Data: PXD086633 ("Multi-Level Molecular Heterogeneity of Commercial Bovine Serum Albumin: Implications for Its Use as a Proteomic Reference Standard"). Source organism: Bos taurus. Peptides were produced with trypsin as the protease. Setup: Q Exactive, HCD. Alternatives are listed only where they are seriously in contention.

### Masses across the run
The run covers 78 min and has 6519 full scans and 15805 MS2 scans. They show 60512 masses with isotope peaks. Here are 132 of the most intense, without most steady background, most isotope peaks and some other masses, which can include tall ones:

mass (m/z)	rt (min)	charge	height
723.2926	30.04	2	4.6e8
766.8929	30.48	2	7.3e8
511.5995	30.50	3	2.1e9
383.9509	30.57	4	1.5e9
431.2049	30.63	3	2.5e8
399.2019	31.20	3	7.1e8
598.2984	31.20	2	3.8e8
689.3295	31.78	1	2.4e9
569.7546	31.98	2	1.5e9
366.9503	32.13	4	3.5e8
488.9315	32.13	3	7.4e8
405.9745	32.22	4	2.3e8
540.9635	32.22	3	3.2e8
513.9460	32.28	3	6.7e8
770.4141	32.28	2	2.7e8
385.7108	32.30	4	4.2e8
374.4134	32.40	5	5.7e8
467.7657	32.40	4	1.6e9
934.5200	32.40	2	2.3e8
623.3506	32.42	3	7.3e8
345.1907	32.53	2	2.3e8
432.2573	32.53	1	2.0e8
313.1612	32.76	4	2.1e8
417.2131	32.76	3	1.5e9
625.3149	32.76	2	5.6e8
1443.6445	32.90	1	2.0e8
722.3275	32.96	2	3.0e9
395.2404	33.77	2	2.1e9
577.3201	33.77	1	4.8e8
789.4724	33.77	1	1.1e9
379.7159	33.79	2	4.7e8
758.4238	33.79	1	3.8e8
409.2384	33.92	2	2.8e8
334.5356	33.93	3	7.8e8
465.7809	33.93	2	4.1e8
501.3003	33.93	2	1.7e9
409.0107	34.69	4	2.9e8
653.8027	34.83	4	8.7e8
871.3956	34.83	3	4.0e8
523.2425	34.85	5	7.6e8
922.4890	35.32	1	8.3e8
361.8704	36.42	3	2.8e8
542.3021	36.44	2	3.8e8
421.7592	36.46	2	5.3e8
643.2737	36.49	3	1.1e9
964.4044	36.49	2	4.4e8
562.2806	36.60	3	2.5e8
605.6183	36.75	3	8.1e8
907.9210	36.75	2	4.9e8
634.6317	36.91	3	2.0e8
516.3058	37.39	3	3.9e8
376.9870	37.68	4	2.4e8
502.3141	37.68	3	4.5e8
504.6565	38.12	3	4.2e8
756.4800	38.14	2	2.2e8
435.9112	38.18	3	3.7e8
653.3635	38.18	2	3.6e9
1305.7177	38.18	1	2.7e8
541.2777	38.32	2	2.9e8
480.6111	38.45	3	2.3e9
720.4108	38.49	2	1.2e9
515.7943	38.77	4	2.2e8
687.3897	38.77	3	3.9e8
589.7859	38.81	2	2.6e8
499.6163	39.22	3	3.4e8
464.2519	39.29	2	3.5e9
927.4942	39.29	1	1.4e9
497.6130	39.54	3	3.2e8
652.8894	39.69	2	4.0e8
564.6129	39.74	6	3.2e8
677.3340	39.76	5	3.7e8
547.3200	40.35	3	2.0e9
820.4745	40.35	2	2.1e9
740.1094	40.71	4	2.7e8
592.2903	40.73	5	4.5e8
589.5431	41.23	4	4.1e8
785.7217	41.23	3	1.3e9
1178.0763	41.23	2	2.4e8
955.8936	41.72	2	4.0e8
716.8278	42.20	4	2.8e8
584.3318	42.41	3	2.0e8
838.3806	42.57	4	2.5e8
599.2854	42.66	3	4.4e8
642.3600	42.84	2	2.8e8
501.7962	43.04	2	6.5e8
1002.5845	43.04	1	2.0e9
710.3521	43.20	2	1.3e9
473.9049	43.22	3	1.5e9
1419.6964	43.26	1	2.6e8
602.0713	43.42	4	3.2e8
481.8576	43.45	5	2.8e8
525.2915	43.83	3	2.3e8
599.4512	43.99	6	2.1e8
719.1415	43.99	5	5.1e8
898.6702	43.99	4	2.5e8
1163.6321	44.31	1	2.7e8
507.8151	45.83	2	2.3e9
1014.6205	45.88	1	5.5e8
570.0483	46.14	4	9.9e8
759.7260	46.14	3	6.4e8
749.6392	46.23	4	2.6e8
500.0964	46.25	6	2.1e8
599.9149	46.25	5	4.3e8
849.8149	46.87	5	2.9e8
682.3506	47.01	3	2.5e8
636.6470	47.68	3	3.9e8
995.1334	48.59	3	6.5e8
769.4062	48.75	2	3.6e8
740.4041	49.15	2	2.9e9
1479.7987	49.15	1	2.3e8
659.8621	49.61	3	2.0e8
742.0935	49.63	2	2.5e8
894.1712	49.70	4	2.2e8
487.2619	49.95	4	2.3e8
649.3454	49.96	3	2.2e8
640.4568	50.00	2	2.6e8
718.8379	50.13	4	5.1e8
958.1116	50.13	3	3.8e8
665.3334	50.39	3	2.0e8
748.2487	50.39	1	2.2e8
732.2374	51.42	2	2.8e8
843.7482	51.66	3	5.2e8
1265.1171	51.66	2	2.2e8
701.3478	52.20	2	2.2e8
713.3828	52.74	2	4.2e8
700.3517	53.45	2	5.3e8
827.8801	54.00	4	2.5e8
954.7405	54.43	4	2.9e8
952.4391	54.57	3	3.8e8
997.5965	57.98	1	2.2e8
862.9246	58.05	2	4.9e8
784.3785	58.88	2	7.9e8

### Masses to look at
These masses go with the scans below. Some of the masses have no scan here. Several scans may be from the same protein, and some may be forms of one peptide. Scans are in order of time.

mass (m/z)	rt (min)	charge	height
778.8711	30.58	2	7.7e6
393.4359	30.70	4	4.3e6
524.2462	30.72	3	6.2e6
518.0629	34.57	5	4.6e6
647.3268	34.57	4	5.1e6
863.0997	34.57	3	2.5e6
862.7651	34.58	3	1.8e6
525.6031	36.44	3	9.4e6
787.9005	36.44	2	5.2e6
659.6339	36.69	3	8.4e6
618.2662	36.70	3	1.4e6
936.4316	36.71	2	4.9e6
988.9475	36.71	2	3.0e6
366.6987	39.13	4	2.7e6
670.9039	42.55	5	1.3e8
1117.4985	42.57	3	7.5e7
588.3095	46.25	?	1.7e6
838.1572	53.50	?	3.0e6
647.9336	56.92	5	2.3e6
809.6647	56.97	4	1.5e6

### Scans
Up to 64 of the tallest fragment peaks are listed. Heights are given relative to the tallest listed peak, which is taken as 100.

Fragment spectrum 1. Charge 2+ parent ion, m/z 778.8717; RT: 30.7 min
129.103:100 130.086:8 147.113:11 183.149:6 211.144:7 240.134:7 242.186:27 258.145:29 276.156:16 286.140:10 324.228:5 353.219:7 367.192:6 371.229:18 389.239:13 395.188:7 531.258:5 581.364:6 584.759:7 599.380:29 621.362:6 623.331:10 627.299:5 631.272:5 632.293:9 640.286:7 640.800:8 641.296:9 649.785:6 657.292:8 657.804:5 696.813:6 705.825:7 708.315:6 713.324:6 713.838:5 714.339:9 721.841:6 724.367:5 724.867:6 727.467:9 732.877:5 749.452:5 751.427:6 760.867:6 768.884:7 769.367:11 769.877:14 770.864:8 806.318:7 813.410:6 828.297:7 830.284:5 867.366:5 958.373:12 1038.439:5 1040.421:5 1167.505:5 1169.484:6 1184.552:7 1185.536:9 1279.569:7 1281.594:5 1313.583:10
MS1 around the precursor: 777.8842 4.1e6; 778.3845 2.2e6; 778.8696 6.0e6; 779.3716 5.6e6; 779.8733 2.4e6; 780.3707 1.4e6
Sequence: LKEC(cam)C(cam)DKPLLEK with an aluminium ion in place of three protons (+23.958 Da); the site is not settled (confidence 0.90)
Source protein: Albumin (ALB, P02769)
Labelled peaks: 129.103 = y1-H2O; 258.145 = y2-H2O; 599.380 = y5; 242.186 = b2; 371.229 = b3; 276.156 = y2; 769.877 = prec-H2O^2; 389.239 = y3; 958.373 = b7; 147.113 = y1; 727.467 = y6; 641.296 = b10^2; 632.293 = b10-H2O^2; 130.086 = y1-NH3; 705.825 = b11^2; 584.759 = b9^2; 353.219 = b3-H2O; 211.144 = internal PL; 581.364 = y5-H2O; 696.813 = b11-H2O^2; 1169.484 = y9-NH3; 713.324 = y11-H2O^2; 183.149 = internal PL-CO; 1281.594 = b10; 324.228 = internal PLL; 531.258 = b4; 830.284 = b6

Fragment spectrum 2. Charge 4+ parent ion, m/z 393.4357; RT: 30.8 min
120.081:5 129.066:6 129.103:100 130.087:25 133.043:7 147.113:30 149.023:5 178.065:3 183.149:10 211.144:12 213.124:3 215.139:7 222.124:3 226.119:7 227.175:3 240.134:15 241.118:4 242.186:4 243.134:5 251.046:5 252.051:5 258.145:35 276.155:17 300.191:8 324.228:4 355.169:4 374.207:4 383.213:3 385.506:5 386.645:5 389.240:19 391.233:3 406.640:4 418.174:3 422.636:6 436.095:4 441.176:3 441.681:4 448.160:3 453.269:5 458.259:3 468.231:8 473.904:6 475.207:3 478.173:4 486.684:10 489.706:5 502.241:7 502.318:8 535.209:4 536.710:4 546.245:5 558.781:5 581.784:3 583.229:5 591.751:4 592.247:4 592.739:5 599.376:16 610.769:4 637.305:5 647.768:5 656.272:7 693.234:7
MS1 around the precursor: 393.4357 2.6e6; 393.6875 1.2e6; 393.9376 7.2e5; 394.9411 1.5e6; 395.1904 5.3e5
Relative to scan 1, this peptide measures about 13.98 Da heavier. Shared peaks include scan 1's b2, y1, y2, y3 and y5. Shifted by that mass, divided by the ion's charge: that scan's b9^2 to 591.751.
Sequence: LKEC(cam)C(cam)DKPLLEK with a calcium ion in place of two protons (+37.947 Da) (unlocalised) (confidence 0.90)
Source protein: Albumin (ALB, P02769)
Labelled peaks: 129.103 = y1-H2O; 258.145 = y2-H2O; 147.113 = y1; 130.087 = y1-NH3; 389.240 = y3; 276.155 = y2; 599.376 = y5; 486.684 = b7^2; 300.191 = y5^2; 133.043 = imm(C(cam)); 656.272 = y10-H2O^2; 422.636 = b6^2; 453.269 = internal PLLE; 535.209 = b8^2; 592.247 = b9^2 13C; 324.228 = internal PLL; 591.751 = b9^2; 242.186 = b2; 436.095 = internal C(cam)C(cam)D; 478.173 = b7-NH3^2; 581.784 = y9^2

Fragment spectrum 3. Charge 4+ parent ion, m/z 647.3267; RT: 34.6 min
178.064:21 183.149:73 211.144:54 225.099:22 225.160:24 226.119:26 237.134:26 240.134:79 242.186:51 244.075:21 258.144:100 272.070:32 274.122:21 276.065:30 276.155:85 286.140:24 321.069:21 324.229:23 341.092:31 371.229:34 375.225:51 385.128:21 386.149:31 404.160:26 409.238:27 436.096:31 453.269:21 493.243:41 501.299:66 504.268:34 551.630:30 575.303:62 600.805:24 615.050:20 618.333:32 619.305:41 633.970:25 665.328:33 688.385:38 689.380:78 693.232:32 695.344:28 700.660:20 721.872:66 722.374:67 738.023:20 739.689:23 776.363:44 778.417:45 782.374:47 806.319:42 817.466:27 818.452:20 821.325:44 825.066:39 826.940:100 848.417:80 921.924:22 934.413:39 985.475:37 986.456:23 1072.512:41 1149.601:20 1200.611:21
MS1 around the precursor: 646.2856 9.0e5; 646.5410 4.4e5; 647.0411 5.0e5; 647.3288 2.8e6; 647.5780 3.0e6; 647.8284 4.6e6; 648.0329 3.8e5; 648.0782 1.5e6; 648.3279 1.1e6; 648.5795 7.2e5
Compared with scan 1, the neutral mass is about 1029.55 Da heavier. The peaks in common include that scan's b2, b3 and y2.
Sequence: LKEC(cam)C(cam)DKPLLEKSHC(cam)IAEVEK (confidence 0.99)
Source protein: Albumin (ALB, P02769)
Labelled peaks: 258.144 = y2-H2O; 826.940 = y14^2; 276.155 = y2; 848.417 = y7; 183.149 = internal PL-CO; 722.374 = y12^2 13C; 721.872 = y12^2; 575.303 = y5; 211.144 = internal PL; 242.186 = b2; 375.225 = y3; 782.374 = y19^3; 778.417 = y13^2; 806.319 = b6; 1072.512 = y9; 493.243 = y8^2; 825.066 = y20^3; 934.413 = b7; 688.385 = y6; 985.475 = y8; 504.268 = y4; 371.229 = b3; 665.328 = y11^2; 436.096 = internal C(cam)C(cam)D; 551.630 = y14^3; 276.065 = internal C(cam)D; 404.160 = internal C(cam)DK; 600.805 = y10^2; 225.160 = b2-NH3; 324.229 = internal PLL; 225.099 = internal SH; 274.122 = internal C(cam)I; 385.128 = internal SHC(cam); 321.069 = internal C(cam)C(cam); 1200.611 = y10; 453.269 = internal PLLE; 738.023 = b18^3

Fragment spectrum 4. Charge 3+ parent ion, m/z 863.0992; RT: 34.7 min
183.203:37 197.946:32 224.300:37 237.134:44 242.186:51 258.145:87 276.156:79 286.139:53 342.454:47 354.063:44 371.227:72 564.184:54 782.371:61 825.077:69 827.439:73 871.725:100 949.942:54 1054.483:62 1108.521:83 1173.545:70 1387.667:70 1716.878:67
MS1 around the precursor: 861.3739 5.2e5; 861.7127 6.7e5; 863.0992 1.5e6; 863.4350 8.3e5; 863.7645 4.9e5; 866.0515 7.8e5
Sequence: LKEC(cam)C(cam)DKPLLEKSHC(cam)IAEVEK with an M+1 precursor (confidence 0.60); alternatively other (confidence 0.40)
Source protein: Albumin (ALB, P02769), if the peptide is right
Labelled peaks: 258.145 = y2-H2O; 1108.521 = y18^2; 276.156 = y2; 371.227 = b3; 1054.483 = y9-H2O; 782.371 = y19^3; 949.942 = b15^2; 564.184 = internal C(cam)C(cam)DK; 242.186 = b2

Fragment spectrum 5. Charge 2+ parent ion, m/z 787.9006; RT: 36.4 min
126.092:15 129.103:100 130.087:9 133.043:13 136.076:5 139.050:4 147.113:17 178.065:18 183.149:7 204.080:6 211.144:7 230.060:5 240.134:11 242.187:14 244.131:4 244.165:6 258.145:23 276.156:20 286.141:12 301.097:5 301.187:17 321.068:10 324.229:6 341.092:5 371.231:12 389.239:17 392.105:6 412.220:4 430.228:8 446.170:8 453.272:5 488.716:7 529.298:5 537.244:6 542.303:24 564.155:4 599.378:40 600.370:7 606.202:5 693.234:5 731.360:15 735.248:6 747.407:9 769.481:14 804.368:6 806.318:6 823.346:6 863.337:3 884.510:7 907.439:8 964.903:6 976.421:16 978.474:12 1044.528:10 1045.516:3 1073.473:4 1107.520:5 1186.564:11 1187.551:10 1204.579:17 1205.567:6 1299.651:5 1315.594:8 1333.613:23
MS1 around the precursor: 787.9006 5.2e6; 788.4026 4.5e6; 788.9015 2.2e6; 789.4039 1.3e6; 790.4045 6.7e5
Compared with scan 2, the neutral mass is about 4.07 Da heavier. Shared peaks include scan 2's b2, y1, y2, y3 and y5. Shifted by that mass, divided by the ion's charge: scan 2's b7^2 to 488.716, b8^2 to 537.244.
Sequence: LKEC(cam)C(cam)DK(ac)PLLEK (confidence 0.99)
Source protein: Albumin (ALB, P02769)
Labelled peaks: 129.103 = y1-H2O; 599.378 = y5; 1333.613 = y10; 258.145 = y2-H2O; 276.156 = y2; 389.239 = y3; 147.113 = y1; 1204.579 = y9; 976.421 = b7; 126.092 = imm(K(ac)-NH3); 731.360 = y11^2; 242.187 = b2; 769.481 = y6; 133.043 = imm(C(cam)); 371.231 = b3; 286.141 = internal DK(ac); 1186.564 = b9; 321.068 = internal C(cam)C(cam); 1187.551 = y9-NH3; 130.087 = y1-NH3; 1315.594 = y10-H2O; 446.170 = internal C(cam)DK(ac); 183.149 = internal PL-CO; 211.144 = internal PL; 488.716 = b7^2; 884.510 = y7; 537.244 = b8^2; 324.229 = internal PLL; 806.318 = b6; 606.202 = internal C(cam)C(cam)DK(ac); 1299.651 = b10; 453.272 = internal PLLE; 1073.473 = b8

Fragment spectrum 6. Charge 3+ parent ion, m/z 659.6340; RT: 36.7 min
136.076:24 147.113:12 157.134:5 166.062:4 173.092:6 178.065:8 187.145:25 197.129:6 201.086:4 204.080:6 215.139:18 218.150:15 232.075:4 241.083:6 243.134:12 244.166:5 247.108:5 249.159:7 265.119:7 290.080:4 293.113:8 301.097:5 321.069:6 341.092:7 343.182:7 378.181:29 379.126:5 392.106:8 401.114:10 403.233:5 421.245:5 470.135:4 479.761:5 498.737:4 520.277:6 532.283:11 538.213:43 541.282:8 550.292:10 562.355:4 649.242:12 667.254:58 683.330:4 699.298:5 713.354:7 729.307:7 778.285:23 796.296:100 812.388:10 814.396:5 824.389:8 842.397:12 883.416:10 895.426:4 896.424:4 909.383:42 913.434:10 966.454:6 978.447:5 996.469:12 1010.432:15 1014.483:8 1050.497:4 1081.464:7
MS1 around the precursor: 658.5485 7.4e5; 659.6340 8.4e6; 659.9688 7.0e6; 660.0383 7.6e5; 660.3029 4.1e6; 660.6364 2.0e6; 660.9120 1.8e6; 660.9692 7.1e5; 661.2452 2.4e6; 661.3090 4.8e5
Sequence: LAK(hex)EYEATLEEC(cam)C(cam)AK (confidence 0.90)
Source protein: Albumin (ALB, P02769)
Labelled peaks: 796.296 = y6; 667.254 = y5; 538.213 = y4; 909.383 = y7; 378.181 = y3; 187.145 = internal TL-CO; 136.076 = imm(Y); 778.285 = y6-H2O; 215.139 = internal TL; 1010.432 = y8; 218.150 = y2; 147.113 = y1; 243.134 = internal LE; 649.242 = y5-H2O; 392.106 = internal C(cam)C(cam)A; 293.113 = internal EY; 265.119 = internal EY-CO; 1081.464 = y9; 321.069 = internal C(cam)C(cam); 173.092 = internal AT; 204.080 = internal C(cam)A-CO; 197.129 = internal TL-H2O; 157.134 = a2; 896.424 = b6; 290.080 = internal EC(cam); 232.075 = internal C(cam)A; 1050.497 = b8-H2O; 201.086 = internal EA

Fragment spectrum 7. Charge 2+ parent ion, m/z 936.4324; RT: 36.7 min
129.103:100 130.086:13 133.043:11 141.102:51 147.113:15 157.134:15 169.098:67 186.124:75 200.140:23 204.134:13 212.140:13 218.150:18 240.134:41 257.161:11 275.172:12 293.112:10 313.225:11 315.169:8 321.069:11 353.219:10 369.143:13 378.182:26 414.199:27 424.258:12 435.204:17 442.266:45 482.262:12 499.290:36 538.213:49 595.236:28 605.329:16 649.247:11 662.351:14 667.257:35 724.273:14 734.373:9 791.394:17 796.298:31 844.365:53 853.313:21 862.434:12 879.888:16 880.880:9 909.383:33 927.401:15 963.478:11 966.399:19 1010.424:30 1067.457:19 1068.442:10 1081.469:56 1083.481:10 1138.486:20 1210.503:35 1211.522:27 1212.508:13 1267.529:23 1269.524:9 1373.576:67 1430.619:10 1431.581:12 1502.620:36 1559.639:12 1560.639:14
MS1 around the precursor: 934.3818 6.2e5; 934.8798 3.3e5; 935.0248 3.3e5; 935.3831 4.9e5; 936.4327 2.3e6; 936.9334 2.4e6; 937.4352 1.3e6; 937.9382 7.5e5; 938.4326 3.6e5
Sequence: LAK(cam)EYEATLEEC(cam)C(cam)AK (confidence 0.35); alternatively LAKE(cam)YEATLEEC(cam)C(cam)AK (confidence 0.35); alternatively other (confidence 0.30)
The doubt is over which residue is modified.
Source protein: Albumin (ALB, P02769), if the peptide is right
Labelled peaks for the first candidate: 129.103 = y1-H2O; 1373.576 = y11; 1081.469 = y9; 844.365 = y13^2; 538.213 = y4; 499.290 = b4; 1502.620 = y12; 1210.503 = y10; 667.257 = y5; 909.383 = y7; 796.298 = y6; 1010.424 = y8; 378.182 = y3; 200.140 = y2-H2O; 218.150 = y2; 791.394 = b6; 879.888 = y14^2; 147.113 = y1; 157.134 = a2; 662.351 = b5; 130.086 = y1-NH3; 862.434 = b7; 482.262 = b4-NH3; 963.478 = b8; 649.247 = y5-H2O; 321.069 = internal C(cam)C(cam); 257.161 = internal AK(cam); 133.043 = imm(C(cam)); 293.112 = internal EY; 353.219 = b3-NH3; 315.169 = internal K(cam)E

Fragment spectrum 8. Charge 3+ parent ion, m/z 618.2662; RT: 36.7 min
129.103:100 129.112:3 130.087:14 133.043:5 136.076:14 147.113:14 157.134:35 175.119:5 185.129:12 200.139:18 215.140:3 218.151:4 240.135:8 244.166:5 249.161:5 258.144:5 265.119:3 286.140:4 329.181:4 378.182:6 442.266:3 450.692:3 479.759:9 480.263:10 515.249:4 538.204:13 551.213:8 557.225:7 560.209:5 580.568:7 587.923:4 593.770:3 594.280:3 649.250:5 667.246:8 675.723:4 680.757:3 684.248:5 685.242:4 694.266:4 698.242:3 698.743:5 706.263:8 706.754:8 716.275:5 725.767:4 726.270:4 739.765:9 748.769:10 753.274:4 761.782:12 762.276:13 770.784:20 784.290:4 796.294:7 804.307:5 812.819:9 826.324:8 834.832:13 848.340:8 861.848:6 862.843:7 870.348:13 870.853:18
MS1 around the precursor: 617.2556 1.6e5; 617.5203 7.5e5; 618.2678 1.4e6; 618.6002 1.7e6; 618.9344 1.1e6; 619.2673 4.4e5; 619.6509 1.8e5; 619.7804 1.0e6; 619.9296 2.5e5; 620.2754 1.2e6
Compared with scan 6, the neutral mass is about 124.10 Da lighter. The peaks in common include scan 6's y1, y2 and y3.
Sequence: LAKEYEATLEEC(cam)C(cam)AK plus a calcium ion in place of two protons (+37.947 Da), site not determined (confidence 0.90)
Source protein: Albumin (ALB, P02769)
Labelled peaks: 129.103 = y1-H2O; 157.134 = a2; 770.784 = y12^2; 200.139 = y2-H2O; 870.853 = y14^2 13C; 147.113 = y1; 136.076 = imm(Y); 130.087 = y1-NH3; 870.348 = y14^2; 762.276 = y12-NH3^2; 834.832 = y13^2; 761.782 = y12-H2O^2; 185.129 = b2; 706.263 = y11^2; 826.324 = y13-NH3^2; 240.135 = internal KE-H2O; 580.568 = y14^3; 378.182 = y3; 560.209 = y9^2; 133.043 = imm(C(cam)); 649.250 = y5-H2O; 258.144 = internal KE; 218.151 = y2; 329.181 = internal AKE; 442.266 = b4; 593.770 = b10^2; 215.140 = internal TL

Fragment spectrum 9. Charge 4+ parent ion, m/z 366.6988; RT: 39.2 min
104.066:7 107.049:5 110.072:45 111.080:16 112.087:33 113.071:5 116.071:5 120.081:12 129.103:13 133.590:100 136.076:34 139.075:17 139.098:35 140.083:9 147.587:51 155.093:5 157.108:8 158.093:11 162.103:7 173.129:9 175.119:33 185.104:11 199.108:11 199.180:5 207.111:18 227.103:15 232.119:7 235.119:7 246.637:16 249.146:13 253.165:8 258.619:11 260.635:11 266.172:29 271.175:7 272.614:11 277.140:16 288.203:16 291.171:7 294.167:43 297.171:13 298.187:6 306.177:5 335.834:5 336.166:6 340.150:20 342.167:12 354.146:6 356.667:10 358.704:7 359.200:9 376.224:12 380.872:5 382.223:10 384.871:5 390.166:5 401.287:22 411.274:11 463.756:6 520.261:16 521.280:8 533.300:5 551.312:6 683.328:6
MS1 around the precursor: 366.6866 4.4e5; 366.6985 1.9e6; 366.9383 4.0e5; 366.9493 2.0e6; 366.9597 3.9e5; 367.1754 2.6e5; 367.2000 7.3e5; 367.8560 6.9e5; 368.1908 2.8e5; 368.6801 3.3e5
Sequence: no peptide assigned

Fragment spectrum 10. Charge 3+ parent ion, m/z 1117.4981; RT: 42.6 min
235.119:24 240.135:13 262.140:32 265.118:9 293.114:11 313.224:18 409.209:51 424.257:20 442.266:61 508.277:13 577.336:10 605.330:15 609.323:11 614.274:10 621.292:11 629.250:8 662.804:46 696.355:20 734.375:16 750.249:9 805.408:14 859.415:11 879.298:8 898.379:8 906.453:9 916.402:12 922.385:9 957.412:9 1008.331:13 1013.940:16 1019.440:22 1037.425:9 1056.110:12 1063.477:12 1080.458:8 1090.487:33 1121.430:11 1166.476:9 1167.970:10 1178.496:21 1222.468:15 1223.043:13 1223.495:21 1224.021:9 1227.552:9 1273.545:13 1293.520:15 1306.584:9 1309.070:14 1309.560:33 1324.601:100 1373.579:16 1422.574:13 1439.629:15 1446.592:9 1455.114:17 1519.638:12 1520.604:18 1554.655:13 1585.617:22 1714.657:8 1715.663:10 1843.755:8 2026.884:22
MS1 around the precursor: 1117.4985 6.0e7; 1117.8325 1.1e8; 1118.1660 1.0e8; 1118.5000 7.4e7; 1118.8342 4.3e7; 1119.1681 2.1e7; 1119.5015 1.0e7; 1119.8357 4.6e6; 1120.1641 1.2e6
Relative to scan 8, the neutral mass is about 1497.70 Da heavier. The peaks in common include that scan's b4. Shifted by that mass, divided by the ion's charge: that scan's y9^2 to 1309.070 (y22^2 here), y11^2 to 1455.114 (y24^2 here), y12^2 to 1519.638 (y25^2 here).
Sequence: LAKEYEATLEEC(cam)C(cam)AKDDPHAC(cam)YSTVFDK (confidence 0.99)
Source protein: Albumin (ALB, P02769)
Labelled peaks: 1324.601 = y11; 442.266 = b4; 409.209 = y3; 662.804 = y11^2; 1090.487 = y9; 262.140 = y2; 235.119 = internal PH; 2026.884 = b17; 1019.440 = y8; 696.355 = y6; 424.257 = b4-H2O; 313.224 = b3; 1455.114 = y24^2; 734.375 = b6; 1013.940 = b17^2; 1373.579 = y23^2; 1439.629 = y12; 605.330 = b5; 1309.070 = y22^2; 805.408 = b7; 508.277 = y4; 1554.655 = y13; 1273.545 = y21^2; 1519.638 = y25^2; 859.415 = y7; 293.114 = internal EY; 609.323 = y5; 614.274 = y10^2; 577.336 = a5; 265.118 = internal EY-CO; 1037.425 = y17^2; 1166.476 = y19^2; 957.412 = y16^2; 1227.552 = y10; 1306.584 = y11-H2O; 906.453 = b8; 1446.592 = y24-NH3^2; 629.250 = internal PHAC(cam)Y

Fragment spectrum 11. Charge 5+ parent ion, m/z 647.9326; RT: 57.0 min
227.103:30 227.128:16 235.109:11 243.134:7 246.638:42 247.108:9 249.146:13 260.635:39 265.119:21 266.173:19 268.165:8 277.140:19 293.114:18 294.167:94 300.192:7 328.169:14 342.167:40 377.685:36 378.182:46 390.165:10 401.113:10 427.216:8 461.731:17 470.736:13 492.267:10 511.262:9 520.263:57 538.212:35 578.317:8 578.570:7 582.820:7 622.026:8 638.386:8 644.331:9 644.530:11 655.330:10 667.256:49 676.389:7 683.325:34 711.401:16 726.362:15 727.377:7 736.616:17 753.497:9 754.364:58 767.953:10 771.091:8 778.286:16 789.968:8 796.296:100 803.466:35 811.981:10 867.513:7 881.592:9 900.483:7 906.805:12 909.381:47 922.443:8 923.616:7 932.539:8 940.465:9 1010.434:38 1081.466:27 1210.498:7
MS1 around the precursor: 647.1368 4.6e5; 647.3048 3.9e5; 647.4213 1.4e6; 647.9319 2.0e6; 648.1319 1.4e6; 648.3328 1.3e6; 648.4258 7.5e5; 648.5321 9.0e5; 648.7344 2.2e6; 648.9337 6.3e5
Relative to scan 6, the neutral mass is about 1258.75 Da heavier. Recurring here: scan 6's y3, y4, y5, y6, y7, y8 and y9.
Sequence: RHPEYAVSVLLRLAKEYEATLEEC(cam)C(cam)AK (confidence 0.99)
Source protein: Albumin (ALB, P02769)
Labelled peaks: 796.296 = y6; 294.167 = b2; 754.364 = b6; 520.263 = b4; 667.256 = y5; 909.381 = y7; 378.182 = y3; 342.167 = b5^2; 260.635 = b4^2; 1010.434 = y8; 377.685 = b6^2; 803.466 = b14^2; 538.212 = y4; 683.325 = b5; 227.103 = internal PE; 1081.466 = y9; 265.119 = internal EY-CO; 277.140 = b2-NH3; 266.173 = a2; 293.114 = internal EY; 461.731 = b8-H2O^2; 778.286 = y6-H2O; 711.401 = b12^2; 470.736 = b8^2; 644.530 = prec-NH3^5; 235.109 = internal YA; 767.953 = b13^2; 655.330 = a5; 492.267 = a4; 390.165 = internal PEY; 511.262 = b9-H2O^2; 644.331 = prec-H2O^5; 940.465 = b8; 427.216 = b7^2; 300.192 = internal SVL; 867.513 = b15^2; 1210.498 = y10; 243.134 = internal LE

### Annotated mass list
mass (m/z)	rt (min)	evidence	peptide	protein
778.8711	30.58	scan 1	LKEC(cam)C(cam)DKPLLEK plus an aluminium ion in place of three protons (+23.958 Da), site not determined	ALB
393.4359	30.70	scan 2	LKEC(cam)C(cam)DKPLLEK with a calcium ion in place of two protons (+37.947 Da); the site is not settled	ALB
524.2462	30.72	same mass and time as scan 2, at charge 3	LKEC(cam)C(cam)DKPLLEK and a calcium ion in place of two protons (+37.947 Da), position not fixed by the fragments	ALB
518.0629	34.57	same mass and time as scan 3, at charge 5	LKEC(cam)C(cam)DKPLLEKSHC(cam)IAEVEK	ALB
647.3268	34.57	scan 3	LKEC(cam)C(cam)DKPLLEKSHC(cam)IAEVEK	ALB
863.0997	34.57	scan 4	LKEC(cam)C(cam)DKPLLEKSHC(cam)IAEVEK with an M+1 precursor (uncertain)	ALB, if the peptide is right
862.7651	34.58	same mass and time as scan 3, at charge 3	LKEC(cam)C(cam)DKPLLEKSHC(cam)IAEVEK	ALB
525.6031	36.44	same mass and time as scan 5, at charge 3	LKEC(cam)C(cam)DK(ac)PLLEK	ALB
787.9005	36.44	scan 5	LKEC(cam)C(cam)DK(ac)PLLEK	ALB
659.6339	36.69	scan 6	LAK(hex)EYEATLEEC(cam)C(cam)AK	ALB
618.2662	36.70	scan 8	LAKEYEATLEEC(cam)C(cam)AK with a calcium ion in place of two protons (+37.947 Da); the site is not settled	ALB
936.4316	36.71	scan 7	LAK(cam)EYEATLEEC(cam)C(cam)AK (only a guess)	ALB, if the peptide is right
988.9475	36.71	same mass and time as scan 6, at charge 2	LAK(hex)EYEATLEEC(cam)C(cam)AK	ALB
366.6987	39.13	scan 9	not assigned	-
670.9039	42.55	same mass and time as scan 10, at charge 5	LAKEYEATLEEC(cam)C(cam)AKDDPHAC(cam)YSTVFDK	ALB
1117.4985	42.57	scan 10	LAKEYEATLEEC(cam)C(cam)AKDDPHAC(cam)YSTVFDK	ALB
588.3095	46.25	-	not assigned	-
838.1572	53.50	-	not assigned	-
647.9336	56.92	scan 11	RHPEYAVSVLLRLAKEYEATLEEC(cam)C(cam)AK	ALB
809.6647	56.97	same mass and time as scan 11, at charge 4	RHPEYAVSVLLRLAKEYEATLEEC(cam)C(cam)AK	ALB

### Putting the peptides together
- Scans 1, 2, 3, 5, 6, 8, 10 and 11: 5 peptides of Albumin (ALB, P02769). These scans cover residues 298-318 and 360-399 of its 607 residues. Scans 4 and 7 may belong here too.